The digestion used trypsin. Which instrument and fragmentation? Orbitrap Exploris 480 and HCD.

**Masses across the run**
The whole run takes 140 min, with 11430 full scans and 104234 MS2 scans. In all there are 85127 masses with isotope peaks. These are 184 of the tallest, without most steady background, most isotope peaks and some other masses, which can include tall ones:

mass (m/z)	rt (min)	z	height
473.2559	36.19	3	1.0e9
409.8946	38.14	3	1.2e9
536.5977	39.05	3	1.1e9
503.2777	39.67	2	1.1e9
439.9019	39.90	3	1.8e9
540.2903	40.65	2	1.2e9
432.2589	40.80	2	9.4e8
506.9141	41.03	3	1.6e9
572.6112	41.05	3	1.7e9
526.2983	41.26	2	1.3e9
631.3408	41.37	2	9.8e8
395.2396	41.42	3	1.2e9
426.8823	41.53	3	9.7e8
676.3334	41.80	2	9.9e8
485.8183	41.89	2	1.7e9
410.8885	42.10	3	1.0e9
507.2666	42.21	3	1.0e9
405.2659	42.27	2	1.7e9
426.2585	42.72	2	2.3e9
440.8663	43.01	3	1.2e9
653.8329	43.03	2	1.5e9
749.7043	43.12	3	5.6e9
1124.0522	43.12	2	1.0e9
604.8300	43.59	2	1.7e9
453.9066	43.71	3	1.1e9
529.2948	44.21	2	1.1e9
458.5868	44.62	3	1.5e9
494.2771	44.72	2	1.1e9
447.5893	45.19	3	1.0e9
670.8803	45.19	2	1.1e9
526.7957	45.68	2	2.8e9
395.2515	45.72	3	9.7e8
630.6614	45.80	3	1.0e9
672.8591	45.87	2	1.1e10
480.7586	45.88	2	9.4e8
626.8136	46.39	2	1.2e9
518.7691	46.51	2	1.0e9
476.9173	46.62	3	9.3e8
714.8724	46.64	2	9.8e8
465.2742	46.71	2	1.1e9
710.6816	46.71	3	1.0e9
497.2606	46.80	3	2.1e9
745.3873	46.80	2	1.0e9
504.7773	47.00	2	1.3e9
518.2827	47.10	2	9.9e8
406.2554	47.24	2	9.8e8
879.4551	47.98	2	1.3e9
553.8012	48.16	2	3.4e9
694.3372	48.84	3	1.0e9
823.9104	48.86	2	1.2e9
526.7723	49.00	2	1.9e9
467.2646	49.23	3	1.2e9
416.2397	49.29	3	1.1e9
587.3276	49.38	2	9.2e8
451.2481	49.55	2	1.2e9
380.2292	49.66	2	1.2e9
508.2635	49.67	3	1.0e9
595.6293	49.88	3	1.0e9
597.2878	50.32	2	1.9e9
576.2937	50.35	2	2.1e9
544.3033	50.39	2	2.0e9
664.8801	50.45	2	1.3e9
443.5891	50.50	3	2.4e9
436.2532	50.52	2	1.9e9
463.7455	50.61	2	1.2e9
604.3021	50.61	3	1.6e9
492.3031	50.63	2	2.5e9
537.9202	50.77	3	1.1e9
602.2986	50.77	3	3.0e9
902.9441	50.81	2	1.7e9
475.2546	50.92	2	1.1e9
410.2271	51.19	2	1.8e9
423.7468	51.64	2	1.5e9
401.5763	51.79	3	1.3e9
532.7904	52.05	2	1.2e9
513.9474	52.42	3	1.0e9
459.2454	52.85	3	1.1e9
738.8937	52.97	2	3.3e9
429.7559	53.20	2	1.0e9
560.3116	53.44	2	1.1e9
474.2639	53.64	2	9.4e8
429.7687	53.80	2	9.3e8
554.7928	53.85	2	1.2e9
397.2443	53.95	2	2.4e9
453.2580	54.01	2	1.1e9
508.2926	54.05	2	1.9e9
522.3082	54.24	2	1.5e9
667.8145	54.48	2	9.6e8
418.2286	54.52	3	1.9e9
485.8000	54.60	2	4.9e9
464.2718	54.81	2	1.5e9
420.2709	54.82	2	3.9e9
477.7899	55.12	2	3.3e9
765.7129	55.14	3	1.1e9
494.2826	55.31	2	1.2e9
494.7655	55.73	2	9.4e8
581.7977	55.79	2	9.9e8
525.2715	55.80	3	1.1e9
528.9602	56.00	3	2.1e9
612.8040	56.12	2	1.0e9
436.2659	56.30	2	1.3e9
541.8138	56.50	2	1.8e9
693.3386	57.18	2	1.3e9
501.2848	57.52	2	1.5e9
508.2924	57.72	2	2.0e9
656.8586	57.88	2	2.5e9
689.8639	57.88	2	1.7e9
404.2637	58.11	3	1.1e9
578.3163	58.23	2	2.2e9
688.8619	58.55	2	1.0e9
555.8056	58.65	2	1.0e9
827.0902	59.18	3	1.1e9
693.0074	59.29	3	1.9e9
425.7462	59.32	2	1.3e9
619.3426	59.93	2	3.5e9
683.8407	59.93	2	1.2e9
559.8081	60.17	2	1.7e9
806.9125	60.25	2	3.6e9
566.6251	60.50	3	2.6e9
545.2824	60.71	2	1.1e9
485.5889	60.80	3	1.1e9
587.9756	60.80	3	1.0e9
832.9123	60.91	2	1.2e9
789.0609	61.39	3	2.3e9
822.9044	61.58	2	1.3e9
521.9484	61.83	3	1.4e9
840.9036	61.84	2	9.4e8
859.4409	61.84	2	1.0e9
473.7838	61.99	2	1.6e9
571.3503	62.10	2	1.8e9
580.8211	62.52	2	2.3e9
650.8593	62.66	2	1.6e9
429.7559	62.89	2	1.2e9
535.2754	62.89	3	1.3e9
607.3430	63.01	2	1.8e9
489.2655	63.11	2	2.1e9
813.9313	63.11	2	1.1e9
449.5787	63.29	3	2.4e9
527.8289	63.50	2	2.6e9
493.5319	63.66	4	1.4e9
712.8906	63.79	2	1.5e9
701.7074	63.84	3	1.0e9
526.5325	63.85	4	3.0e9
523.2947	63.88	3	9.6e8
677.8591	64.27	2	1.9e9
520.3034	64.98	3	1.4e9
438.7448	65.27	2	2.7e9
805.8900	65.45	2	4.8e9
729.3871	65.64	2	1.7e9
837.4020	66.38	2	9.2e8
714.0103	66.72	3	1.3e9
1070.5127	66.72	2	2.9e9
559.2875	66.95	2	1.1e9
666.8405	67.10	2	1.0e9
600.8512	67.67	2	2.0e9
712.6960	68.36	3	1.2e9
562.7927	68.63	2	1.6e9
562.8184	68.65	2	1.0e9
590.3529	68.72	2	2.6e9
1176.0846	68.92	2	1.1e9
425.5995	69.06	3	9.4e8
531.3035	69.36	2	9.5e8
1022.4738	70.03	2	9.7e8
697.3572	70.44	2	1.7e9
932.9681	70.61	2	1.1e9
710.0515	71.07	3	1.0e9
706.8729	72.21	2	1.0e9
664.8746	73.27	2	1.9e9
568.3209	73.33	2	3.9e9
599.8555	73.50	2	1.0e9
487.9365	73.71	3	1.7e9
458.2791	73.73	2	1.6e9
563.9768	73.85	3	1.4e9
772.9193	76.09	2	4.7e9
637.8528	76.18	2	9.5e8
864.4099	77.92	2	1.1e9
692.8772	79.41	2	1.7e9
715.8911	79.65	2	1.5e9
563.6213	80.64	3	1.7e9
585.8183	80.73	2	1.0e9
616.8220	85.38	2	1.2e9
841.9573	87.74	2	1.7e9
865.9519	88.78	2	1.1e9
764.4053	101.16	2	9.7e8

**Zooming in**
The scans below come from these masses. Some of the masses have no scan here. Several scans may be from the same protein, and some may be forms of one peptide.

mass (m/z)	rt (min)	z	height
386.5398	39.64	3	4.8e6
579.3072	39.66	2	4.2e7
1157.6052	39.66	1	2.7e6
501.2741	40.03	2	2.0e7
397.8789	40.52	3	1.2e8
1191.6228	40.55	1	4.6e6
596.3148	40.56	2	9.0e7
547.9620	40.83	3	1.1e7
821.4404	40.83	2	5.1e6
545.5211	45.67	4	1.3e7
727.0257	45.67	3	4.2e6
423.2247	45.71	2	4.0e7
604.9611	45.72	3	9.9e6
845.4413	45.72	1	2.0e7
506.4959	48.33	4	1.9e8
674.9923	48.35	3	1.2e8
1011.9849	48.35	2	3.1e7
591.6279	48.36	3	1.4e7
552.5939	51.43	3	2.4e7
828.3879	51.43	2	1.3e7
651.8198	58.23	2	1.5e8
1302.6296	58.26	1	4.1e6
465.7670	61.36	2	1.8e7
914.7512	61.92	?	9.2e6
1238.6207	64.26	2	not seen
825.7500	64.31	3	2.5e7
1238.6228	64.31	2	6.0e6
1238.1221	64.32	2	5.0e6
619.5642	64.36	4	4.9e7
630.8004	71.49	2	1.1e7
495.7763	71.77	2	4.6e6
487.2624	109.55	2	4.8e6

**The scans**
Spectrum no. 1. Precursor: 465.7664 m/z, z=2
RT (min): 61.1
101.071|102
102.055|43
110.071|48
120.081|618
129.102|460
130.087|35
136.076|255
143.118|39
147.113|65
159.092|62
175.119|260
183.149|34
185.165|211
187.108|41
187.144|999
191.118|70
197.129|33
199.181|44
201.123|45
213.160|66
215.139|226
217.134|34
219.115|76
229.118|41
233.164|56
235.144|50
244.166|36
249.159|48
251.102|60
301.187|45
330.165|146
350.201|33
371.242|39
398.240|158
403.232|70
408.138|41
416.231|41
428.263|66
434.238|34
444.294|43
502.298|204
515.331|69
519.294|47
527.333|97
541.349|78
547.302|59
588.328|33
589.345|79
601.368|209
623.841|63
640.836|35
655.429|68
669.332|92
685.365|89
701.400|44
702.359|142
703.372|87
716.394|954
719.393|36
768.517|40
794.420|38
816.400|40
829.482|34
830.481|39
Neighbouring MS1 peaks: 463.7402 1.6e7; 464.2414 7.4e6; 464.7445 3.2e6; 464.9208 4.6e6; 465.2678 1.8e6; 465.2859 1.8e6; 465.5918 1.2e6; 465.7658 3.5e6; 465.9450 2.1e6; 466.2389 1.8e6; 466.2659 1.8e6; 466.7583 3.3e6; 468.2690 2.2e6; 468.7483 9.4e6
Sequences that fit:
  TLDVVLDR, 99%
Protein: 2,3-bisphosphoglycerate-dependent phosphoglycerate mutase (gpmA, A0A3E4L1F6, Bacteroides intestinalis)
Assigned peaks: 175.12 [y1], 185.17 [VL-CO internal], 187.14 [a2], 197.13 [b2-H2O], 201.12 [LD-CO internal], 213.16 [VL internal], 215.14 [b2], 229.12 [LD internal], 301.19 [y5 2+], 330.17 [b3], 403.23 [y3], 502.30 [y4], 601.37 [y5], 716.39 [y6], 829.48 [y7]

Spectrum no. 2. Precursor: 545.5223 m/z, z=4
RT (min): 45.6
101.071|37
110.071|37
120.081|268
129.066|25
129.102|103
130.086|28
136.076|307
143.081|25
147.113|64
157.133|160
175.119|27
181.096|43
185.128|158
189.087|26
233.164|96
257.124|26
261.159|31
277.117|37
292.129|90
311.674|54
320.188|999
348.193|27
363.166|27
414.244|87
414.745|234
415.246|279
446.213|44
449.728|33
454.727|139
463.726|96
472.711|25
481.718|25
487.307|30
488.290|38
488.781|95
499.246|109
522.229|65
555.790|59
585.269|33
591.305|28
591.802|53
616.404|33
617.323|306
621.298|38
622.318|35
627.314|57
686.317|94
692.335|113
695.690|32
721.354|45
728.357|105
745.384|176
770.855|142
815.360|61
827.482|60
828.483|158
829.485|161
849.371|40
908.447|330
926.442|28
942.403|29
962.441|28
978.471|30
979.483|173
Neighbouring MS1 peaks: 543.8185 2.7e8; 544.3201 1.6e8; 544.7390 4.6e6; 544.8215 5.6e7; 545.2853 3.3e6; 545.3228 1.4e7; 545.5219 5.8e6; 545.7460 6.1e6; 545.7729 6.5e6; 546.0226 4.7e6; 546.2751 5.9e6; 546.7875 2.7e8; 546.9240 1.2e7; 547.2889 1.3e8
Sequences that fit:
  RSYDVAPHALAEDDPRNPR, 99%
Protein: 2,3-bisphosphoglycerate-dependent phosphoglycerate mutase (gpmA, A0A3E4L1F6, Bacteroides intestinalis)
Assigned peaks: 110.07 [Imm-H], 136.08 [Imm-Y], 157.13 [AL-CO internal], 175.12 [y1], 185.13 [AL internal], 311.67 [y5-NH3 2+], 320.19 [y5 2+], 454.73 [b8-H2O 2+], 463.73 [b8 2+], 499.25 [b9 2+], 522.23 [b4], 555.79 [b10 2+], 591.31 [b11 2+], 591.80 [y10 2+], 621.30 [b5], 627.31 [y11 2+], 692.34 [b6], 770.86 [b14 2+], 926.44 [b8]

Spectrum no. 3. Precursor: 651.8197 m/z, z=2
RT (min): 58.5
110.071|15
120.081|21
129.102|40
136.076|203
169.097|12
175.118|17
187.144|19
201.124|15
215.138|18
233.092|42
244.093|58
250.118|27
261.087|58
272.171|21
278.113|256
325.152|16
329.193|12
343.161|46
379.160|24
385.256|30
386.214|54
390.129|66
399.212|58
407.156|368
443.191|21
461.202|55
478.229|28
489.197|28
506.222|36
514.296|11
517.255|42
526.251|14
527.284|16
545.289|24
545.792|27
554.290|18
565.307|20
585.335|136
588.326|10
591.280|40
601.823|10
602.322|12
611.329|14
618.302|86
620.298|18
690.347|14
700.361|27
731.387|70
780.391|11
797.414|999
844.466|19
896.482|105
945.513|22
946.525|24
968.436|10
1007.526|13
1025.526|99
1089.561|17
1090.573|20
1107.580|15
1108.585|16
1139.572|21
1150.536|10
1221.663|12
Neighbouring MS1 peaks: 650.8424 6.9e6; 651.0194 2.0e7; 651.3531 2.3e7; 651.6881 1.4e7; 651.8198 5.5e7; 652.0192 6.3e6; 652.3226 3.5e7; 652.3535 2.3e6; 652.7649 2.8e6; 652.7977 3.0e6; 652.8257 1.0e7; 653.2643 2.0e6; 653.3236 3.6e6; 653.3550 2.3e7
Sequences that fit:
  YNEVPDAELPR, 99%
Protein: 2,3-bisphosphoglycerate-dependent phosphoglycerate mutase (gpmA, A0A3E4L1F6, Bacteroides intestinalis)
Assigned peaks: 136.08 [Imm-Y], 175.12 [y1], 244.09 [NE internal], 250.12 [a2], 261.09 [b2-NH3], 272.17 [y2], 278.11 [b2], 325.15 [NEV-H2O internal], 343.16 [NEV internal], 379.16 [a3], 385.26 [y3], 390.13 [b3-NH3], 399.21 [y7 2+], 407.16 [b3], 478.23 [a4], 489.20 [b4-NH3], 506.22 [b4], 514.30 [y4], 526.25 [PDAEL internal], 585.34 [y5], 700.36 [y6], 780.39 [y7-NH3], 797.41 [y7], 896.48 [y8], 1025.53 [y9], 1139.57 [y10]
Likely also present: LKDAHPGSTVTILTMGPGR, charge 3, m/z 651.02; its peaks: 329.19 [y3], 386.21 [y4], 517.26 [y5], 565.31 [b5], 618.30 [y6], 731.39 [y7], 844.47 [y8], 945.51 [y9], 1107.58 [b11]

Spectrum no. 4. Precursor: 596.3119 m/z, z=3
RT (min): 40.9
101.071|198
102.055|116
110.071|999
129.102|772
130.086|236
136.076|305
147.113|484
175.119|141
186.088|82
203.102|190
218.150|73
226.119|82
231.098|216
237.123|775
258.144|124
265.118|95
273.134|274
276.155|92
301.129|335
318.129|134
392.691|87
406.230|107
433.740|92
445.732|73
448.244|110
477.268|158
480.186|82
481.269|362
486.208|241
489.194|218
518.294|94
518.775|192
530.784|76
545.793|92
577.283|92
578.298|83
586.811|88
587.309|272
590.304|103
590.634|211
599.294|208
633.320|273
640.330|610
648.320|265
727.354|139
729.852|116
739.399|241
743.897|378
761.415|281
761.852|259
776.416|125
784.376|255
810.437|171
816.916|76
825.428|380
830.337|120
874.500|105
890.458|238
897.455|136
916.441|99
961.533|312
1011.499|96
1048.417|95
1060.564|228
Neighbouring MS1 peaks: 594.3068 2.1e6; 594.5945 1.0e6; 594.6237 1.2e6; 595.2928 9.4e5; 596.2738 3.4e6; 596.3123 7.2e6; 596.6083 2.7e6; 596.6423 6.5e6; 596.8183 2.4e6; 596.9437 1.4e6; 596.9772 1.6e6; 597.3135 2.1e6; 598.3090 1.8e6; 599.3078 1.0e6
Sequences that fit:
  HYGQLQGLNKAETAEK, 90%
Protein: 2,3-bisphosphoglycerate-dependent phosphoglycerate mutase (gpmA, A0A3E4L1F6, Bacteroides intestinalis)
Assigned peaks: 101.07 [Imm-Q], 102.06 [Imm-E], 110.07 [Imm-H], 129.10 [y1-H2O], 130.09 [y1-NH3], 136.08 [Imm-Y], 147.11 [y1], 186.09 [GQ internal], 203.10 [ET-CO internal], 231.10 [ET internal], 258.14 [y2-H2O], 273.13 [a2], 276.16 [y2], 301.13 [b2], 392.69 [b7 2+], 445.73 [y8 2+], 448.24 [y4], 486.21 [b4], 530.78 [y10 2+], 577.28 [y5], 590.30 [p-H2O 3+], 590.63 [p-NH3 3+], 599.29 [b5], 648.32 [y6], 727.35 [b6], 743.90 [y14 2+], 776.42 [y7], 784.38 [b7], 816.92 [y15-NH3 2+], 825.43 [y15 2+], 890.46 [y8], 897.46 [b8], 1011.50 [b9], 1060.56 [y10]
Likely also present: TYGGHGEQM(+15.99)AVYASTAK, charge 3, m/z 596.27; its peaks: 218.15 [y2], 265.12 [b2], 406.23 [y4], 477.27 [y5], 640.33 [y6], 739.40 [y7], 810.44 [y8], 830.34 [b8], 1048.42 [b10]

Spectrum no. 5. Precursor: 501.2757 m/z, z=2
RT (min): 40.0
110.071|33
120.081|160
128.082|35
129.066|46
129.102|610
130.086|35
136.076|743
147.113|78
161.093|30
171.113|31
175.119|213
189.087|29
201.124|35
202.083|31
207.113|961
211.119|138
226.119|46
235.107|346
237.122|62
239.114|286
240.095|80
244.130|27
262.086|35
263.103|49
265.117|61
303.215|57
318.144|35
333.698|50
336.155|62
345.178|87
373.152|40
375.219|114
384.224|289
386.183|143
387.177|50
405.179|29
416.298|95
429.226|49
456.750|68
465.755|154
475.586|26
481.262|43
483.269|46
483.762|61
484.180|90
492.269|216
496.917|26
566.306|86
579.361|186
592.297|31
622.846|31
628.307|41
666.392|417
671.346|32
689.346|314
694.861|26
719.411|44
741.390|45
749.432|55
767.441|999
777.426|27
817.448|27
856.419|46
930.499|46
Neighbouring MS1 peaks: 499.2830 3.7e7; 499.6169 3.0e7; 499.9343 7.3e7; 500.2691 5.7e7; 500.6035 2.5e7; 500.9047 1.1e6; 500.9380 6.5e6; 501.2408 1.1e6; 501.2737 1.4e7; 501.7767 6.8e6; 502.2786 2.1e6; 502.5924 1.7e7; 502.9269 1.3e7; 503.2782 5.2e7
Sequences that fit:
  AYTSYLKR, 99%
Protein: 2,3-bisphosphoglycerate-dependent phosphoglycerate mutase (gpmA, A0A3E4L1F6, Bacteroides intestinalis) (or a close relative)
Assigned peaks: 136.08 [Imm-Y], 161.09 [TS-CO internal], 175.12 [y1], 189.09 [TS internal], 207.11 [a2], 235.11 [b2], 237.12 [YT-CO internal], 265.12 [YT internal], 303.22 [y2], 318.14 [b3-H2O], 333.70 [y5 2+], 336.16 [b3], 375.22 [y6-H2O 2+], 384.22 [y6 2+], 405.18 [b4-H2O], 416.30 [y3], 456.75 [y7-H2O 2+], 465.76 [y7 2+], 492.27 [p-H2O 2+], 579.36 [y4], 666.39 [y5], 749.43 [y6-H2O], 767.44 [y6], 930.50 [y7]

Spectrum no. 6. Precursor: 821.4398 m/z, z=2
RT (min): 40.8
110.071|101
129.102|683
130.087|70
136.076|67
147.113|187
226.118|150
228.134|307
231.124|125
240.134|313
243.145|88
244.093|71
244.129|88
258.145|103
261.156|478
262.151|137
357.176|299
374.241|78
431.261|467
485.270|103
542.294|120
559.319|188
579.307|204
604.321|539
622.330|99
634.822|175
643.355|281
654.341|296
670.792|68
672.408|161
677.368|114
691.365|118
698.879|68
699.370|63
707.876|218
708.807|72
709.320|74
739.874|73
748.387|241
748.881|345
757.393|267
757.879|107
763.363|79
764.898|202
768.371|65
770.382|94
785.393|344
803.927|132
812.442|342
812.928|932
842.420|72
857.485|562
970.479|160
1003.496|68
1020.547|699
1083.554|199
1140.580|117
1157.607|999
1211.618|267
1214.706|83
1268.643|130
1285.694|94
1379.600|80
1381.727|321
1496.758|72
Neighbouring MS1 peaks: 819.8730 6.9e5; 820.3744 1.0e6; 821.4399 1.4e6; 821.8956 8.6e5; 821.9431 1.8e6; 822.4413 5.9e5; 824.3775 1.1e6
Sequences that fit:
  LNEKHYGQLQGLNK, 99%
Protein: 2,3-bisphosphoglycerate-dependent phosphoglycerate mutase (gpmA, A0A3E4L1F6, Bacteroides intestinalis)
Assigned peaks: 110.07 [Imm-H], 129.10 [y1-H2O], 130.09 [y1-NH3], 136.08 [Imm-Y], 147.11 [y1], 228.13 [b2], 240.13 [EK-H2O internal], 243.15 [y2-H2O], 244.09 [NE internal], 244.13 [y2-NH3], 258.15 [EK internal], 261.16 [y2], 357.18 [b3], 374.24 [y3], 431.26 [y4], 485.27 [b4], 542.29 [y5-NH3], 559.32 [y5], 579.31 [y10 2+], 604.32 [b5-H2O], 622.33 [b5], 634.82 [b11 2+], 643.36 [y11 2+], 672.41 [y6], 691.37 [b12 2+], 699.37 [y12-NH3 2+], 707.88 [y12 2+], 739.87 [b13-NH3 2+], 748.39 [b13 2+], 764.90 [y13 2+], 768.37 [b6-NH3], 785.39 [b6], 812.44 [p-H2O 2+], 812.93 [p-NH3 2+], 842.42 [b7], 857.49 [y8], 970.48 [b8], 1020.55 [y9], 1083.55 [b9], 1140.58 [y10-NH3], 1157.61 [y10], 1211.62 [b10], 1268.64 [b11], 1285.69 [y11], 1381.73 [b12]

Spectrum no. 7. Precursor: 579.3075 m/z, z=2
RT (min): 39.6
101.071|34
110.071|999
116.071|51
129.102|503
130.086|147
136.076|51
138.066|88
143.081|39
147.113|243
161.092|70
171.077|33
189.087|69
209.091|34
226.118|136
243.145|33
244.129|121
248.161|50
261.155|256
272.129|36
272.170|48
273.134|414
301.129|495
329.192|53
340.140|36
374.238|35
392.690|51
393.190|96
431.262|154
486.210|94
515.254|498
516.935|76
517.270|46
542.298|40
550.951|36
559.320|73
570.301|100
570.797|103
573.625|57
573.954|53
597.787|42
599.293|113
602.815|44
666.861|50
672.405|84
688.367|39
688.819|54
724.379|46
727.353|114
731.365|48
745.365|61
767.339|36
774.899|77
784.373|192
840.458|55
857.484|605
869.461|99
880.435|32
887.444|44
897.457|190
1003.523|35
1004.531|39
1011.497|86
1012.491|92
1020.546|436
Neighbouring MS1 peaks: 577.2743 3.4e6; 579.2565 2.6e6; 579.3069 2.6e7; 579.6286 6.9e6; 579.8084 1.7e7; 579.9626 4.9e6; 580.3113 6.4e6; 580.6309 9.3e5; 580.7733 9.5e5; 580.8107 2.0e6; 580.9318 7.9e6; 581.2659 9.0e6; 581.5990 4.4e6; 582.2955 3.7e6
Compared with scan 6, this peptide measures about 484.26 Da lighter. Shared peaks include that scan's y1, y2, y3, y4, y5, y6, y8 and y9. Shifted by that mass: scan 6's b6 to 301.13 (b2 here), b8 to 486.21 (b4 here), b9 to 599.29 (b5 here), b10 to 727.35 (b6 here), b11 to 784.37 (b7 here).
Sequences that fit:
  HYGQLQGLNK, 99%
Protein: 2,3-bisphosphoglycerate-dependent phosphoglycerate mutase (gpmA, A0A3E4L1F6, Bacteroides intestinalis)
Assigned peaks: 101.07 [Imm-Q], 110.07 [Imm-H], 129.10 [y1-H2O], 130.09 [y1-NH3], 136.08 [Imm-Y], 147.11 [y1], 243.15 [y2-H2O], 244.13 [y2-NH3], 261.16 [y2], 273.13 [a2], 301.13 [b2], 340.14 [b3-H2O], 374.24 [y3], 392.69 [b7 2+], 431.26 [y4], 486.21 [b4], 542.30 [y5-NH3], 559.32 [y5], 570.30 [p-H2O 2+], 570.80 [p-NH3 2+], 599.29 [b5], 672.41 [y6], 727.35 [b6], 767.34 [b7-NH3], 784.37 [b7], 840.46 [y8-NH3], 857.48 [y8], 869.46 [a8], 880.44 [b8-NH3], 897.46 [b8], 1003.52 [y9-NH3], 1004.53 [y9-NH3 M+1], 1011.50 [b9], 1020.55 [y9]

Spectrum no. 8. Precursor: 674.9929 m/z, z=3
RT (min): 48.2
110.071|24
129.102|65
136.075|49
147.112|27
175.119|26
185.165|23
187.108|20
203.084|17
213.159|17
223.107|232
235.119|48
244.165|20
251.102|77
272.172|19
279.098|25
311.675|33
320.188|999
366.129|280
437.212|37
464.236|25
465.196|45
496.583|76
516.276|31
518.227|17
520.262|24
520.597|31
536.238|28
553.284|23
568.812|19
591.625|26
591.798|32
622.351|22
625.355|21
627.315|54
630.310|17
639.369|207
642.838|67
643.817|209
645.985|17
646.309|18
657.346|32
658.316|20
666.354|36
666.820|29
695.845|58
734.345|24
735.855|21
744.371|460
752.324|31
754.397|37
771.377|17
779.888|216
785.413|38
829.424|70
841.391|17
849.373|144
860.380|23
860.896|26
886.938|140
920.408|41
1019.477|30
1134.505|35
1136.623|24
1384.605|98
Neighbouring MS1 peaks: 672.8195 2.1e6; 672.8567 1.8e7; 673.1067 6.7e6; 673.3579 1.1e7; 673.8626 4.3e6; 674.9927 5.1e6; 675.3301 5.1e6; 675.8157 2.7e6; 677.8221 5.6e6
Relative to scan 2, the neutral mass is about 156.10 Da lighter. The peaks in common include scan 2's y1, y5 2+, y10 2+ and y11 2+. Moved by the same mass: scan 2's b4 to 366.13 (b3 here), b5 to 465.20 (b4 here), b6 to 536.24 (b5 here).
Sequences that fit:
  SYDVAPHALAEDDPRNPR, 99%
Protein: 2,3-bisphosphoglycerate-dependent phosphoglycerate mutase (gpmA, A0A3E4L1F6, Bacteroides intestinalis)
Assigned peaks: 110.07 [Imm-H], 136.08 [Imm-Y], 175.12 [y1], 223.11 [a2], 235.12 [PH internal], 251.10 [b2], 272.17 [y2], 279.10 [YD internal], 311.68 [y5-NH3 2+], 320.19 [y5 2+], 366.13 [b3], 465.20 [b4], 518.23 [b5-H2O], 536.24 [b5], 553.28 [y15 3+], 591.63 [y16 3+], 591.80 [y10 2+], 627.32 [y11 2+], 639.37 [y5], 645.99 [y17 3+], 695.85 [y12 2+], 735.86 [y13-NH3 2+], 744.37 [y13 2+], 754.40 [y6], 771.38 [y14-NH3 2+], 779.89 [y14 2+], 829.42 [y15 2+], 841.39 [b8], 886.94 [y16 2+], 1384.61 [b13]

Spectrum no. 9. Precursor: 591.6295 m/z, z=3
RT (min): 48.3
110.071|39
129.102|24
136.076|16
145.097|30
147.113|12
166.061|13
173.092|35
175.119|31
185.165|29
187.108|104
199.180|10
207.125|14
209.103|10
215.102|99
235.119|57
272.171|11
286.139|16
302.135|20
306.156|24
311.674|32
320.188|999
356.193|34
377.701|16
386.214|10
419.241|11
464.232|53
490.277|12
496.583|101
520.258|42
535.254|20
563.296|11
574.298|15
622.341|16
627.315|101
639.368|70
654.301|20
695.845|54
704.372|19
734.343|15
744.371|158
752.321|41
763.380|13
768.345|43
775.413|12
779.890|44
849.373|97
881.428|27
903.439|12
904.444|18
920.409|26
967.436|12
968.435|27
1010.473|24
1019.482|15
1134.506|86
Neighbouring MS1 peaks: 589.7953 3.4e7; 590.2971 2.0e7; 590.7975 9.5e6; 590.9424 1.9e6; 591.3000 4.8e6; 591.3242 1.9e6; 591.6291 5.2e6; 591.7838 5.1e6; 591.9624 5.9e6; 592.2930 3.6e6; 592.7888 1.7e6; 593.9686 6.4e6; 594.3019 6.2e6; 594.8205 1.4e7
Compared with scan 8, the neutral mass is about 250.09 Da lighter. The two peak together, so the shorter may have broken off the longer in the ion source. Shared peaks include that scan's y1, y2, y5, y5 2+, y11 2+, y12 2+, y13 2+ and y14 2+. Moved by the same mass: that scan's b4 to 215.10 (b2 here), b5 to 286.14 (b3 here), b13 to 1134.51 (b11 here).
Sequences that fit:
  DVAPHALAEDDPRNPR, 99%
Protein: 2,3-bisphosphoglycerate-dependent phosphoglycerate mutase (gpmA, A0A3E4L1F6, Bacteroides intestinalis)
Assigned peaks: 110.07 [Imm-H], 175.12 [y1], 187.11 [a2], 207.13 [PH-CO internal], 209.10 [HA internal], 215.10 [b2], 235.12 [PH internal], 272.17 [y2], 286.14 [b3], 306.16 [APH internal], 311.67 [y5-NH3 2+], 320.19 [y5 2+], 377.70 [y6 2+], 386.21 [y3], 419.24 [PHAL internal], 490.28 [PHALA internal], 496.58 [y13 3+], 520.26 [y14 3+], 535.25 [y9 2+], 622.34 [y5-NH3], 627.32 [y11 2+], 639.37 [y5], 695.85 [y12 2+], 704.37 [b7], 744.37 [y13 2+], 775.41 [b8], 779.89 [y14 2+], 904.44 [b9], 1019.48 [b10], 1134.51 [b11]

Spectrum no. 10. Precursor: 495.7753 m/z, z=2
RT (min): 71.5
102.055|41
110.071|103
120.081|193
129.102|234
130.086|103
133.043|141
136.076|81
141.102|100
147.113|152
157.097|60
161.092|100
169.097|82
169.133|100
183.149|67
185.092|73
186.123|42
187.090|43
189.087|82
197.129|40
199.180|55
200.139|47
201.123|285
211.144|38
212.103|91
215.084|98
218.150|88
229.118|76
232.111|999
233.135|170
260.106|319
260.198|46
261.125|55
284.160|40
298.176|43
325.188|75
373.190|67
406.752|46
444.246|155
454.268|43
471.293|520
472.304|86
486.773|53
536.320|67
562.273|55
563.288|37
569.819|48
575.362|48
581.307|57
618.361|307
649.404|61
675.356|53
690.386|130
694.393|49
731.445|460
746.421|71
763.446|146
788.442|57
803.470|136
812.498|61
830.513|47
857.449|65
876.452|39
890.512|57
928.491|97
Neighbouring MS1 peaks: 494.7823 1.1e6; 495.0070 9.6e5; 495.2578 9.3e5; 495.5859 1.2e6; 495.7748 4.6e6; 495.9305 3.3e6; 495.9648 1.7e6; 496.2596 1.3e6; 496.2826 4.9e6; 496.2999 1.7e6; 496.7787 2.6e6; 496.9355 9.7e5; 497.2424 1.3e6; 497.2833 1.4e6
Sequences that fit:
  C(+57.02)VIFPNLK, 99%
Protein: 2,3-bisphosphoglycerate-dependent phosphoglycerate mutase (gpmA, A0A3E4L1F6, Bacteroides intestinalis)
Assigned peaks: 120.08 [Imm-F], 129.10 [y1-H2O], 130.09 [y1-NH3], 133.04 [a1], 147.11 [y1], 212.10 [PN internal], 232.11 [a2], 260.11 [b2], 260.20 [y2], 325.19 [PNL internal], 373.19 [b3], 454.27 [y4-NH3], 471.29 [y4], 486.77 [p-H2O 2+], 618.36 [y5], 731.45 [y6], 830.51 [y7]
Likely also present: M(+15.99)ISPLAYIHPEAK, charge 3, m/z 495.93; its peaks: 218.15 [y2], 261.13 [b2], 444.25 [y4], 581.31 [y5], 694.39 [y6], 857.45 [y7], 928.49 [y8]

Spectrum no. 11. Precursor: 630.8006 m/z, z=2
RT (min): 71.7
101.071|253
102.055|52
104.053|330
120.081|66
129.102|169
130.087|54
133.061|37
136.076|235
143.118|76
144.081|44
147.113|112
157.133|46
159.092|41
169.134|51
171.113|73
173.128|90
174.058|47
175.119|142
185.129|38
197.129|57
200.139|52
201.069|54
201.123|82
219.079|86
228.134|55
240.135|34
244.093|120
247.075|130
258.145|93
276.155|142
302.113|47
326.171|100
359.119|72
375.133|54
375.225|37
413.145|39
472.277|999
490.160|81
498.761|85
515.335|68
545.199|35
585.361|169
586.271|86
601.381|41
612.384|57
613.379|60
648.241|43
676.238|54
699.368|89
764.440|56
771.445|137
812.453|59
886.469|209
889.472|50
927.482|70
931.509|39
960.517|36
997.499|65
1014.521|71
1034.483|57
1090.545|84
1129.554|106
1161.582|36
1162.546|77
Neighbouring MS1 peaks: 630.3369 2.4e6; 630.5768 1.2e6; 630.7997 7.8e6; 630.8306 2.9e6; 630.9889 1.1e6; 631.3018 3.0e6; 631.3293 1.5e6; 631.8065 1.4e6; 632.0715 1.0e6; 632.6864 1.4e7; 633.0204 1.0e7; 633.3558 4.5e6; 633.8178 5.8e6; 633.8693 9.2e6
Sequences that fit:
  MDQDWIPVEK, 99%
Protein: 2,3-bisphosphoglycerate-dependent phosphoglycerate mutase (gpmA, A0A3E4L1F6, Bacteroides intestinalis)
Assigned peaks: 101.07 [Imm-Q], 102.06 [Imm-E], 104.05 [Imm-M], 129.10 [y1-H2O], 130.09 [y1-NH3], 147.11 [y1], 159.09 [Imm-W], 169.13 [PV-CO internal], 197.13 [PV internal], 219.08 [a2], 244.09 [DQ internal], 247.08 [b2], 258.15 [y2-H2O], 276.16 [y2], 302.11 [DW internal], 326.17 [PVE internal], 359.12 [DQD internal], 375.13 [b3], 375.23 [y3], 472.28 [y4], 490.16 [b4], 498.76 [y8-H2O 2+], 545.20 [DQDW internal], 585.36 [y5], 648.24 [a5], 676.24 [b5], 771.45 [y6], 886.47 [y7], 997.50 [y8-NH3], 1014.52 [y8], 1129.55 [y9]

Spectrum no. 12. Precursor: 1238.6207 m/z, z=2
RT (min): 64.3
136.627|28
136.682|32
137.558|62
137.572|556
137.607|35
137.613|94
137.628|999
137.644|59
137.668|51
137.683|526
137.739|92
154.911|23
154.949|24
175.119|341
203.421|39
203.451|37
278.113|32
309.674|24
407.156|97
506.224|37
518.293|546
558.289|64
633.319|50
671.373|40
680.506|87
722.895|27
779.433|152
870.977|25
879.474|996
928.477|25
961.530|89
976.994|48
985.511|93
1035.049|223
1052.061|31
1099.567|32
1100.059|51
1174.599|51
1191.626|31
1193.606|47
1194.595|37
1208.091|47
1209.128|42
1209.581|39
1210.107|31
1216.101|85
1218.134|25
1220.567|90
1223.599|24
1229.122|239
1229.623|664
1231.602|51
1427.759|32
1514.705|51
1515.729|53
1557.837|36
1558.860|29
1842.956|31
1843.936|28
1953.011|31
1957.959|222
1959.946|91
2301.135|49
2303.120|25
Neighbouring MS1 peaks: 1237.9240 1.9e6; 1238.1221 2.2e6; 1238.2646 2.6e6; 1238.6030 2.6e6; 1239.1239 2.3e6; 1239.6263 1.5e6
Sequences that fit:
  YNEVPDAELPRTESLKDTIER selected as M+1, 99%
Protein: 2,3-bisphosphoglycerate-dependent phosphoglycerate mutase (gpmA, A0A3E4L1F6, Bacteroides intestinalis)
Assigned peaks: 175.12 [y1], 278.11 [b2], 407.16 [b3], 506.22 [b4], 518.29 [y4], 633.32 [y5], 722.90 [y12 2+], 779.43 [y13 2+], 879.47 [y15 2+], 928.48 [y16-NH3 2+], 961.53 [y8], 976.99 [y17-NH3 2+], 985.51 [y17 2+], 1035.05 [y18 2+], 1099.57 [y19 2+], 1174.60 [y10-NH3], 1191.63 [y10], 1229.12 [p-H2O 2+], 1229.62 [p-H2O 2+ M+1], 1427.76 [y12-NH3], 1514.71 [b13], 1957.96 [b17], 2301.14 [b20]

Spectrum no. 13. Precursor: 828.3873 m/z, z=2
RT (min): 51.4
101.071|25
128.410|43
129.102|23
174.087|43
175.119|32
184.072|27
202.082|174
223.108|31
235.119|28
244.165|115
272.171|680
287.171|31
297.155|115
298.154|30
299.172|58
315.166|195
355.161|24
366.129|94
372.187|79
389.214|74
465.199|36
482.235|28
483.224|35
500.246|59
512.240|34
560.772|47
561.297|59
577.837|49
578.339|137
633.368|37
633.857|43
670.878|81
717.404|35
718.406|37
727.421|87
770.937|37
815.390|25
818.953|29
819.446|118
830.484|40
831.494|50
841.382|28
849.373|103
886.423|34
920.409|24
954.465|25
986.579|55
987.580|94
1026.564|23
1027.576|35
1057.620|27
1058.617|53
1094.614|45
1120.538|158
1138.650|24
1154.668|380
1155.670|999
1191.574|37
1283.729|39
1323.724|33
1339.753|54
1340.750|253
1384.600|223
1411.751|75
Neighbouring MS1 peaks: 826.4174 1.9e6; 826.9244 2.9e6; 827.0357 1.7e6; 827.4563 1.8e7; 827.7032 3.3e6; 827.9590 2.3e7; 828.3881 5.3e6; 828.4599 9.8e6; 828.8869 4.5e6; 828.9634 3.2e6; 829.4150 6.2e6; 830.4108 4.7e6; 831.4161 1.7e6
Against scan 8, this peptide measures about 367.20 Da lighter. The peaks in common include scan 8's b3, b4, b8, b13, y1 and y2. Moved by the same mass, divided by the ion's charge: scan 8's y12 2+ to 512.24 (y9 2+ here), y13 2+ to 560.77 (y10 2+ here).
Sequences that fit:
  SYDVAPHALAEDDPR, 99%
Protein: 2,3-bisphosphoglycerate-dependent phosphoglycerate mutase (gpmA, A0A3E4L1F6, Bacteroides intestinalis)
Assigned peaks: 175.12 [y1], 223.11 [a2], 272.17 [y2], 366.13 [b3], 465.20 [b4], 512.24 [y9 2+], 560.77 [y10 2+], 815.39 [y7], 841.38 [b8], 886.42 [y8], 954.47 [b9], 1120.54 [y10], 1191.57 [y11], 1384.60 [b13]
Likely also present: NSIGQPAGVIRPGYPK, charge 2, m/z 827.46; its peaks: 202.08 [b2], 244.17 [y2], 315.17 [b3], 372.19 [b4], 500.25 [b5], 717.40 [y6], 830.48 [y7], 986.58 [y9], 1057.62 [y10], 1154.67 [y11], 1339.75 [y13]

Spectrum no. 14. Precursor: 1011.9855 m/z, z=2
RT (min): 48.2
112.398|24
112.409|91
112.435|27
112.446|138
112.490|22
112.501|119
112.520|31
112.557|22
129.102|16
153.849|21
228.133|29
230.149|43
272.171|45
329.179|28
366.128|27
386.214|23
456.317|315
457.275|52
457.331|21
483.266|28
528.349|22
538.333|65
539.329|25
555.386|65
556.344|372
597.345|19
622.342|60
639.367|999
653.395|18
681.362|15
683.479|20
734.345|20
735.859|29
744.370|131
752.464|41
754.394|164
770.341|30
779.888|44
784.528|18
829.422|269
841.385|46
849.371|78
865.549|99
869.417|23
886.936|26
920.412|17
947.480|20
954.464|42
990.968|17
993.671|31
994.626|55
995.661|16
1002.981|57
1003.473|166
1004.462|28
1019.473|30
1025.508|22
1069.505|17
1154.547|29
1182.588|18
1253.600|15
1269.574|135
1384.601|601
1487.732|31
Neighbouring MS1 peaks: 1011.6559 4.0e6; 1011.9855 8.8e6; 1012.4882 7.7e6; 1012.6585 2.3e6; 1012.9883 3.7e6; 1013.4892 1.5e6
Same neutral mass as scan 8, at another charge and at about the same time. Shared peaks include scan 8's b13, y2, y5, y6, y13 2+, y14 2+, y15 2+ and y16 2+.
Sequences that fit:
  SYDVAPHALAEDDPRNPR, 99%
Protein: 2,3-bisphosphoglycerate-dependent phosphoglycerate mutase (gpmA, A0A3E4L1F6, Bacteroides intestinalis)
Assigned peaks: 272.17 [y2], 366.13 [b3], 386.21 [y3], 622.34 [y5-NH3], 639.37 [y5], 735.86 [y13-NH3 2+], 744.37 [y13 2+], 754.39 [y6], 770.34 [b7], 779.89 [y14 2+], 829.42 [y15 2+], 841.39 [b8], 869.42 [y7], 886.94 [y16 2+], 954.46 [b9], 1002.98 [p-H2O 2+], 1003.47 [p-NH3 2+], 1025.51 [b10], 1069.51 [y9], 1154.55 [b11], 1182.59 [y10], 1269.57 [b12], 1384.60 [b13], 1487.73 [y13]

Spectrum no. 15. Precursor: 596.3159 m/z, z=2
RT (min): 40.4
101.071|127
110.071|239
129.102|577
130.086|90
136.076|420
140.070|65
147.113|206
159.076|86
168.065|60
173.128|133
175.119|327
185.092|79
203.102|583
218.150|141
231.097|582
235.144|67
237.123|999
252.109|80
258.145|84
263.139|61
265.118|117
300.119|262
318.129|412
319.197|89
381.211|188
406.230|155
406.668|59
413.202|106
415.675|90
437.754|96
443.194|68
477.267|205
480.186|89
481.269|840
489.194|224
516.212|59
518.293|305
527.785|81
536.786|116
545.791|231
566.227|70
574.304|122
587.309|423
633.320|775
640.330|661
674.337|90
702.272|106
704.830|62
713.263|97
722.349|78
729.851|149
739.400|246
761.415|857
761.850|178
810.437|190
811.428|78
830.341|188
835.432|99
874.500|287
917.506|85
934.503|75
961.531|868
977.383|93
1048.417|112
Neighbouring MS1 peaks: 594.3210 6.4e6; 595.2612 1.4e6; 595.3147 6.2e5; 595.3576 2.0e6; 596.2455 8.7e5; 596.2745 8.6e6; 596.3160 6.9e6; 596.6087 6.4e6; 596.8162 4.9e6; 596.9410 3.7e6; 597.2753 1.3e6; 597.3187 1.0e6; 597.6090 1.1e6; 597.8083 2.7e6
Sequences that fit:
  TESLKDTIER, 99%
Protein: 2,3-bisphosphoglycerate-dependent phosphoglycerate mutase (gpmA, A0A3E4L1F6, Bacteroides intestinalis)
Assigned peaks: 175.12 [y1], 203.10 [a2], 231.10 [b2], 300.12 [b3-H2O], 318.13 [b3], 381.21 [y6 2+], 413.20 [b4-H2O], 437.75 [y7 2+], 481.27 [y8 2+], 518.29 [y4], 536.79 [y9-H2O 2+], 545.79 [y9 2+], 587.31 [p-H2O 2+], 633.32 [y5], 674.34 [b6], 761.42 [y6], 874.50 [y7], 961.53 [y8]
Likely also present: TYGGHGEQM(+15.99)AVYASTAK, charge 3, m/z 596.27; its peaks: 147.11 [y1], 218.15 [y2], 265.12 [b2], 319.20 [y3], 406.23 [y4], 477.27 [y5], 640.33 [y6], 739.40 [y7], 810.44 [y8], 830.34 [b8], 977.38 [b9], 1048.42 [b10]

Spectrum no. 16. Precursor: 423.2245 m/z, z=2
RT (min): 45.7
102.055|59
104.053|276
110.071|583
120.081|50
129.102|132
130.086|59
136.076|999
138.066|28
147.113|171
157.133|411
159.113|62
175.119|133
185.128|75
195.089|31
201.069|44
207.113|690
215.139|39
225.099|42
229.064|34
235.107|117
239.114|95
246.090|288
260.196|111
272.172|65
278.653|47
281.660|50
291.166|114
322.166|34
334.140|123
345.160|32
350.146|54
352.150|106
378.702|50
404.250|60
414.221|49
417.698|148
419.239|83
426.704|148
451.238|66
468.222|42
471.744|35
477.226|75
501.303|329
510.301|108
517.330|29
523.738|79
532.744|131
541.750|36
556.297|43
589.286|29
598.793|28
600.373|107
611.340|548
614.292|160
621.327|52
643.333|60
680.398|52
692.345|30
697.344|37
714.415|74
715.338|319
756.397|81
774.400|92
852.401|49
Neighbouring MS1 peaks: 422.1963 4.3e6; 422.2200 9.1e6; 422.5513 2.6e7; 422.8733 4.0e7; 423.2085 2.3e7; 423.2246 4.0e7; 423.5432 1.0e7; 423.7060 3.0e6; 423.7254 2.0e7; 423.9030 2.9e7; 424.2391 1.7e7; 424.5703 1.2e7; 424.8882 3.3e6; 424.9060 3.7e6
Relative to scan 5, this peptide measures about 156.10 Da lighter. The peaks in common include scan 5's b2. Moved by the same mass: that scan's y2 to 147.11 (y1 here), y3 to 260.20 (y2 here), y6 to 611.34 (y5 here), y7 to 774.40 (y6 here).
Sequences that fit:
  AYTSYLK, 95%
Protein: 2,3-bisphosphoglycerate-dependent phosphoglycerate mutase (gpmA, A0A3E4L1F6, Bacteroides intestinalis) (or a close relative)
Assigned peaks: 129.10 [y1-H2O], 130.09 [y1-NH3], 136.08 [Imm-Y], 147.11 [y1], 207.11 [a2], 235.11 [b2], 260.20 [y2], 334.14 [YTS-H2O internal], 352.15 [YTS internal], 378.70 [y6-H2O 2+], 414.22 [p-H2O 2+], 611.34 [y5], 756.40 [y6-H2O], 774.40 [y6]
Likely also present: MNVPISGK, charge 2, m/z 423.23; its peaks: 246.09 [b2], 291.17 [y3], 345.16 [b3], 404.25 [y4], 501.30 [y5], 600.37 [y6], 714.42 [y7]

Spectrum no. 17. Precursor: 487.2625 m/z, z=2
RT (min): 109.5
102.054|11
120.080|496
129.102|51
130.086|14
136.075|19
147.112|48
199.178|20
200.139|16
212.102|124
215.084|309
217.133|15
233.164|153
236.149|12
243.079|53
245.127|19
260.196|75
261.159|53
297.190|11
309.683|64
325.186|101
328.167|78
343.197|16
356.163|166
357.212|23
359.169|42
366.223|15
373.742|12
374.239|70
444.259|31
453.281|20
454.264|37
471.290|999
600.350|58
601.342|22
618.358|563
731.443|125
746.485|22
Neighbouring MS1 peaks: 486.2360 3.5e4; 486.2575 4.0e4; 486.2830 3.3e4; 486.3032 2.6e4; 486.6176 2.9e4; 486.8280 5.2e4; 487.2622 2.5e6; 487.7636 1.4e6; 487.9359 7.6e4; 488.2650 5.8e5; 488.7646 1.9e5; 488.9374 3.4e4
Relative to scan 10, this peptide measures about 17.03 Da lighter. Recurring here: scan 10's y1, y2, y4, y5 and y6. Moved by the same mass: that scan's b2 to 243.08, b3 to 356.16.
Sequences that fit:
  C(+39.99)VIFPNLK, 75%
  something else, 25%
Protein: 2,3-bisphosphoglycerate-dependent phosphoglycerate mutase (gpmA, A0A3E4L1F6, Bacteroides intestinalis), if the peptide is right
Assigned peaks: 120.08 [Imm-F], 129.10 [y1-H2O], 130.09 [y1-NH3], 147.11 [y1], 212.10 [PN internal], 215.08 [a2], 217.13 [FP-CO internal], 233.16 [IF-CO internal], 236.15 [y4 2+], 243.08 [b2], 245.13 [FP internal], 260.20 [y2], 261.16 [IF internal], 309.68 [y5 2+], 325.19 [PNL internal], 328.17 [a3], 356.16 [b3], 357.21 [y3-NH3], 359.17 [FPN internal], 366.22 [y6 2+], 374.24 [y3], 453.28 [y4-H2O], 454.26 [y4-NH3], 471.29 [y4], 618.36 [y5], 731.44 [y6]

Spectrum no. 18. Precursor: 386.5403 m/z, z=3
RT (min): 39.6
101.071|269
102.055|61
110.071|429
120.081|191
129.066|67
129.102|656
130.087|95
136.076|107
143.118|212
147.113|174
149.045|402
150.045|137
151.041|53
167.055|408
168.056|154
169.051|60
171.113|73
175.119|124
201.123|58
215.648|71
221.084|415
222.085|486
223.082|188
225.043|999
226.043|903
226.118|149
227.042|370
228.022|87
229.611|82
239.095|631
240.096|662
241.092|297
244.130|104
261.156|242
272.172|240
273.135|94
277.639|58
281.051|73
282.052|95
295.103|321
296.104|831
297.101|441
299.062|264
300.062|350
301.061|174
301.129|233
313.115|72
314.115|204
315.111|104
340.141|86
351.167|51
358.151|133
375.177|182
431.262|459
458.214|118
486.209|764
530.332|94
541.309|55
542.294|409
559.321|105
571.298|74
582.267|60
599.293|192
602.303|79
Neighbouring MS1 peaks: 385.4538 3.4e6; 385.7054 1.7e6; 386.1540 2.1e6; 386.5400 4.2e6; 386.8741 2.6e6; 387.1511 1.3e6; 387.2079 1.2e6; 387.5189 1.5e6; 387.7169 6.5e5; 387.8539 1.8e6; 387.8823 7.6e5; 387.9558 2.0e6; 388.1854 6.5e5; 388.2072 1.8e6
Same neutral mass as scan 7, at another charge and at about the same time. The peaks in common include that scan's b2, b4, b5, y1, y2, y4 and y5.
Sequences that fit:
  HYGQLQGLNK, 99%
Protein: 2,3-bisphosphoglycerate-dependent phosphoglycerate mutase (gpmA, A0A3E4L1F6, Bacteroides intestinalis)
Assigned peaks: 101.07 [Imm-Q], 110.07 [Imm-H], 129.10 [y1-H2O], 130.09 [y1-NH3], 136.08 [Imm-Y], 147.11 [y1], 244.13 [y2-NH3], 261.16 [y2], 273.14 [a2], 301.13 [b2], 340.14 [b3-H2O], 358.15 [b3], 431.26 [y4], 458.21 [a4], 486.21 [b4], 542.29 [y5-NH3], 559.32 [y5], 571.30 [a5], 582.27 [b5-NH3], 599.29 [b5]

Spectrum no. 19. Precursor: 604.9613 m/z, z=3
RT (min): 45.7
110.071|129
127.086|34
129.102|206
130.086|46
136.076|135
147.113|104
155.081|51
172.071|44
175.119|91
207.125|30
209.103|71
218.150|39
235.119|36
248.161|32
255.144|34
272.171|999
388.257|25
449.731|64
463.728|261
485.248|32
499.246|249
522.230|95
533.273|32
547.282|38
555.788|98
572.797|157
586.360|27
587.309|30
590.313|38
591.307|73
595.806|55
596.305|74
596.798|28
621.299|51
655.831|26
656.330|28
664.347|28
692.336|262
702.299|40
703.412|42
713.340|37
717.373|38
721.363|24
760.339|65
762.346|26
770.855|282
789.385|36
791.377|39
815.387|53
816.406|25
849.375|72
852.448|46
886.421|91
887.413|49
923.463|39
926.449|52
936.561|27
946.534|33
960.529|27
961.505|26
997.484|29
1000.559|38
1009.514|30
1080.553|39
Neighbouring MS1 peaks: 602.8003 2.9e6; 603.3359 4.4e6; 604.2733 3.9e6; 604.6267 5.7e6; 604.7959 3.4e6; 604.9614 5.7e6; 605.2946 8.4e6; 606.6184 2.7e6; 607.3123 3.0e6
Sequences that fit:
  RSYDVAPHALAEDDPR selected as M+1, 99%
Protein: 2,3-bisphosphoglycerate-dependent phosphoglycerate mutase (gpmA, A0A3E4L1F6, Bacteroides intestinalis)
Assigned peaks: 110.07 [Imm-H], 136.08 [Imm-Y], 175.12 [y1], 207.13 [PH-CO internal], 209.10 [HA internal], 235.12 [PH internal], 255.14 [y2-NH3], 272.17 [y2], 463.73 [b8 2+], 499.25 [b9 2+], 522.23 [b4], 555.79 [b10 2+], 591.31 [b11 2+], 621.30 [b5], 655.83 [b12 2+], 656.33 [b12 2+ M+1], 692.34 [b6], 702.30 [y6], 713.34 [b13 2+], 762.35 [b14-NH3 2+], 770.86 [b14 2+], 789.39 [b7], 815.39 [y7], 886.42 [y8], 926.45 [b8], 997.48 [b9]

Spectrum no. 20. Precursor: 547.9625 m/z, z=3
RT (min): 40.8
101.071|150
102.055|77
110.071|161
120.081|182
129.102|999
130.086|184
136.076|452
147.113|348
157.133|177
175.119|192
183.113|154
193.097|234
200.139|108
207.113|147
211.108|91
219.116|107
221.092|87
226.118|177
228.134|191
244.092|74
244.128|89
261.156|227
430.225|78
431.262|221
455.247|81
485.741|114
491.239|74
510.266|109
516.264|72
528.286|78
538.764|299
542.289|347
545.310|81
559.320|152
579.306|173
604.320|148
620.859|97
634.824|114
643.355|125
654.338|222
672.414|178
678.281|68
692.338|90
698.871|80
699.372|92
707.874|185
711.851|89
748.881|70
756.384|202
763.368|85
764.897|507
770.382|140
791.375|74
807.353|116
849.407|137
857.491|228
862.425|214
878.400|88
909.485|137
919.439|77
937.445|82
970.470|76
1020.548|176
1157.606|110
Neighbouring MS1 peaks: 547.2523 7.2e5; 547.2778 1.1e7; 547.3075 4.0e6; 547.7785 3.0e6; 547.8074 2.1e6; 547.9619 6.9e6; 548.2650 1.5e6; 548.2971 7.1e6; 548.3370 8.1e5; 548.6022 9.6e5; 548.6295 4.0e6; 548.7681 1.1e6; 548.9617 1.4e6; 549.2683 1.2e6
Same neutral mass as scan 6, in a different charge state and at about the same time. Recurring here: scan 6's y5, y8, y9, y10, y10 2+, y11 2+, y12 2+ and y13 2+.
Sequences that fit:
  LNEKHYGQLQGLNK, 99%
Protein: 2,3-bisphosphoglycerate-dependent phosphoglycerate mutase (gpmA, A0A3E4L1F6, Bacteroides intestinalis)
Assigned peaks: 101.07 [Imm-Q], 102.06 [Imm-E], 110.07 [Imm-H], 129.10 [y1-H2O], 130.09 [y1-NH3], 136.08 [Imm-Y], 147.11 [y1], 193.10 [YG-CO internal], 200.14 [a2], 211.11 [b2-NH3], 221.09 [YG internal], 228.13 [b2], 244.09 [NE internal], 244.13 [y2-NH3], 261.16 [y2], 431.26 [y4], 485.74 [b8 2+], 510.27 [y13 3+], 559.32 [y5], 579.31 [y10 2+], 604.32 [b5-H2O], 634.82 [b11 2+], 643.36 [y11 2+], 698.87 [y12-H2O 2+], 699.37 [y12-H2O 2+ M+1], 707.87 [y12 2+], 756.38 [y13-NH3 2+], 764.90 [y13 2+], 857.49 [y8], 970.47 [b8], 1020.55 [y9], 1157.61 [y10]

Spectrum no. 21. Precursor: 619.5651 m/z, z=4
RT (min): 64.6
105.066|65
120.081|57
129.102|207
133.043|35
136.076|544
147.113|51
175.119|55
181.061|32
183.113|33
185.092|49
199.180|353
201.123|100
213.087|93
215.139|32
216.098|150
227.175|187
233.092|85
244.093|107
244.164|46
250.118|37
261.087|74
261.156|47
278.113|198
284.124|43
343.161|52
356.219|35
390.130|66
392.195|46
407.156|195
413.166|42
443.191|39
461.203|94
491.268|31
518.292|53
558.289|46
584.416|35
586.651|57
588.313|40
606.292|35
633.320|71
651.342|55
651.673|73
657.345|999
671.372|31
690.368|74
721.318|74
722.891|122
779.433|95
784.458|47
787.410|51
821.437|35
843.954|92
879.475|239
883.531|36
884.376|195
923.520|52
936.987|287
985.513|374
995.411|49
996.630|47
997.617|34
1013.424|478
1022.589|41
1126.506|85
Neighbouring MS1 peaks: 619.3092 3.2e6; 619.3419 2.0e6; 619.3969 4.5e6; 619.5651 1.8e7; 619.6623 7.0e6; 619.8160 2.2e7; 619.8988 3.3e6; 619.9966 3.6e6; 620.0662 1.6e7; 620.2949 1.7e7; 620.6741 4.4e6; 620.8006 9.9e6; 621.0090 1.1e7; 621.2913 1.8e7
Relative to scan 3, the neutral mass is about 1172.61 Da heavier. The peaks in common include that scan's b2, b3 and y1. Shifted by that mass, divided by the ion's charge: scan 3's y7 2+ to 985.51 (y17 2+ here).
Sequences that fit:
  YNEVPDAELPRTESLKDTIER, 99%
Protein: 2,3-bisphosphoglycerate-dependent phosphoglycerate mutase (gpmA, A0A3E4L1F6, Bacteroides intestinalis)
Assigned peaks: 136.08 [Imm-Y], 175.12 [y1], 183.11 [SL-H2O internal], 185.09 [PD-CO internal], 201.12 [SL internal], 213.09 [PD internal], 215.14 [TI internal], 216.10 [NE-CO internal], 244.09 [NE internal], 250.12 [a2], 261.09 [b2-NH3], 278.11 [b2], 284.12 [PDA internal], 343.16 [NEV internal], 390.13 [b3-NH3], 407.16 [b3], 413.17 [PDAE internal], 518.29 [y4], 586.65 [y15 3+], 633.32 [y5], 657.35 [y17 3+], 690.37 [y18 3+], 722.89 [y12 2+], 779.43 [y13 2+], 843.95 [y14 2+], 879.48 [y15 2+], 936.99 [y16 2+], 985.51 [y17 2+]
Likely also present: LLEYDDVMNK, charge 2, m/z 620.30; its peaks: 147.11 [y1], 227.18 [b2], 261.16 [y2], 356.22 [b3], 392.20 [y3], 491.27 [y4], 606.29 [y5], 721.32 [y6], 884.38 [y7], 1013.42 [y8], 1126.51 [y9]

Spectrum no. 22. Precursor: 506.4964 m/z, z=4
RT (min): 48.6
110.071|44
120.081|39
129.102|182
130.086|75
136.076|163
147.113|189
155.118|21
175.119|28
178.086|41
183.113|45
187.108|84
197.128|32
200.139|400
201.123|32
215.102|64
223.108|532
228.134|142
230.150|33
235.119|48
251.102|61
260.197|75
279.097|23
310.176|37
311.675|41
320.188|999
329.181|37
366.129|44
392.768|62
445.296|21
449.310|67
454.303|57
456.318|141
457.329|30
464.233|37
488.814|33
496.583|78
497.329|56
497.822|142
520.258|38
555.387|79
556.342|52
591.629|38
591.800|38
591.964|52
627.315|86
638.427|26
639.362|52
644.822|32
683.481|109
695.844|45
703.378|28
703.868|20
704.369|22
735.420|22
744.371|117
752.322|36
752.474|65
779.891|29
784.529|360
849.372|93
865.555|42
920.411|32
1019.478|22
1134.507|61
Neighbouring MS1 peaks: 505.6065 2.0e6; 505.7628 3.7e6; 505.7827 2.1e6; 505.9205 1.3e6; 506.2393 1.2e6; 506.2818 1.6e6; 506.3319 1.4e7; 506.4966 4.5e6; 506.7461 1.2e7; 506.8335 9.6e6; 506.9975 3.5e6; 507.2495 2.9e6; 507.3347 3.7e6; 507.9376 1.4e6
The same neutral mass as scan 14, in a different charge state and at about the same time. Recurring here: that scan's b3, y5, y13 2+ and y14 2+.
Sequences that fit:
  SYDVAPHALAEDDPRNPR, 99%
Protein: 2,3-bisphosphoglycerate-dependent phosphoglycerate mutase (gpmA, A0A3E4L1F6, Bacteroides intestinalis)
Assigned peaks: 110.07 [Imm-H], 136.08 [Imm-Y], 175.12 [y1], 187.11 [DV-CO internal], 215.10 [DV internal], 223.11 [a2], 235.12 [PH internal], 251.10 [b2], 279.10 [YD internal], 311.68 [y5-NH3 2+], 320.19 [y5 2+], 366.13 [b3], 464.23 [y12 3+], 496.58 [y13 3+], 520.26 [y14 3+], 591.63 [y16 3+], 591.80 [y10 2+], 591.96 [y16 3+ M+1], 627.32 [y11 2+], 639.36 [y5], 695.84 [y12 2+], 744.37 [y13 2+], 779.89 [y14 2+]
Likely also present: NLTKVPVLK, charge 2, m/z 506.33; its peaks: 147.11 [y1], 228.13 [b2], 260.20 [y2], 329.18 [b3], 456.32 [y4], 555.39 [y5], 556.34 [b5], 683.48 [y6], 784.53 [y7], 865.56 [b8]

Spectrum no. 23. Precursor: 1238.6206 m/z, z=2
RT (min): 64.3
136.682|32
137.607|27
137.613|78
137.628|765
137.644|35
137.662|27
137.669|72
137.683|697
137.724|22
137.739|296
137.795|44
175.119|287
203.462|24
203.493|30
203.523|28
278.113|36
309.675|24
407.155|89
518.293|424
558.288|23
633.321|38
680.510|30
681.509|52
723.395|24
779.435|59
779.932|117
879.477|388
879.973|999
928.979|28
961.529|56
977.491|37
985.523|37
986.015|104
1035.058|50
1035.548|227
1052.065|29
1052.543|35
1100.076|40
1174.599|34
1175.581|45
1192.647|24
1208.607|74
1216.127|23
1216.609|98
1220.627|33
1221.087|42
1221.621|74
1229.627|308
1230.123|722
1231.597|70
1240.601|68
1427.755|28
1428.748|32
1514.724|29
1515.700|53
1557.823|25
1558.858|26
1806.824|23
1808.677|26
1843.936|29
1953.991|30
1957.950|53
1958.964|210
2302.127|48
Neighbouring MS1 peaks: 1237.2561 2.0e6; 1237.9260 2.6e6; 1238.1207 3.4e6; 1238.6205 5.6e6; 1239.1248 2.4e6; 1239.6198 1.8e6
Sequences that fit: none found

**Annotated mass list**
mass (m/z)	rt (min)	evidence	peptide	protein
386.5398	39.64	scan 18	HYGQLQGLNK	gpmA
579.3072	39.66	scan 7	HYGQLQGLNK	gpmA
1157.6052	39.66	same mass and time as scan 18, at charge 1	HYGQLQGLNK	gpmA
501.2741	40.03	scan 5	AYTSYLKR	gpmA (or a close relative)
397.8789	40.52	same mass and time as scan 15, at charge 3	TESLKDTIER	gpmA
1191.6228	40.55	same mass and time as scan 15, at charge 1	TESLKDTIER	gpmA
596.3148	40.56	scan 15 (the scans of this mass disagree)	TESLKDTIER	gpmA
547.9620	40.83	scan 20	LNEKHYGQLQGLNK	gpmA
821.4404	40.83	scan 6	LNEKHYGQLQGLNK	gpmA
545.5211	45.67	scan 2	RSYDVAPHALAEDDPRNPR	gpmA
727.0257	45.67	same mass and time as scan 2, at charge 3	RSYDVAPHALAEDDPRNPR	gpmA
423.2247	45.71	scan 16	AYTSYLK	gpmA (or a close relative)
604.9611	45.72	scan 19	RSYDVAPHALAEDDPR selected as M+1	gpmA
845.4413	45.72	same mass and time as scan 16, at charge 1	AYTSYLK	gpmA (or a close relative)
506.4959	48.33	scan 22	SYDVAPHALAEDDPRNPR	gpmA
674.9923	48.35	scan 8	SYDVAPHALAEDDPRNPR	gpmA
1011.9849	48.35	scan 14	SYDVAPHALAEDDPRNPR	gpmA
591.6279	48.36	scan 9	DVAPHALAEDDPRNPR	gpmA
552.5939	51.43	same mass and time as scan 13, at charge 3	SYDVAPHALAEDDPR	gpmA
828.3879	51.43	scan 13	SYDVAPHALAEDDPR	gpmA
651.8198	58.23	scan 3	YNEVPDAELPR	gpmA
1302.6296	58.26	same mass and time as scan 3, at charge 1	YNEVPDAELPR	gpmA
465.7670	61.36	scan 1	TLDVVLDR	gpmA
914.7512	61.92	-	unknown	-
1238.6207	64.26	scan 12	YNEVPDAELPRTESLKDTIER selected as M+1	gpmA
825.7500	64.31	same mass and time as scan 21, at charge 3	YNEVPDAELPRTESLKDTIER	gpmA
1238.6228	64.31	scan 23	unknown	-
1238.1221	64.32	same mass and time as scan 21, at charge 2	YNEVPDAELPRTESLKDTIER	gpmA
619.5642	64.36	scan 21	YNEVPDAELPRTESLKDTIER	gpmA
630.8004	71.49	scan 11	MDQDWIPVEK	gpmA
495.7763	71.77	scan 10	C(+57.02)VIFPNLK	gpmA
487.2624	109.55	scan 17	C(+39.99)VIFPNLK (uncertain)	gpmA, if the peptide is right

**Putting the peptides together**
- Scans 1, 2, 3, 4, 5, 6, 7, 8, 9, 10, 11, 12, 13, 14, 15, 16, 18, 19, 20, 21 and 22: 16 peptides of 2,3-bisphosphoglycerate-dependent phosphoglycerate mutase (gpmA, A0A3E4L1F6, Bacteroides intestinalis). These scans cover residues 53-60, 64-81, 85-104, 115-133, 138-158 and 165-172 of its 247 residues. 2 of the peptides could also come from a close relative. Scan 17 may belong here too.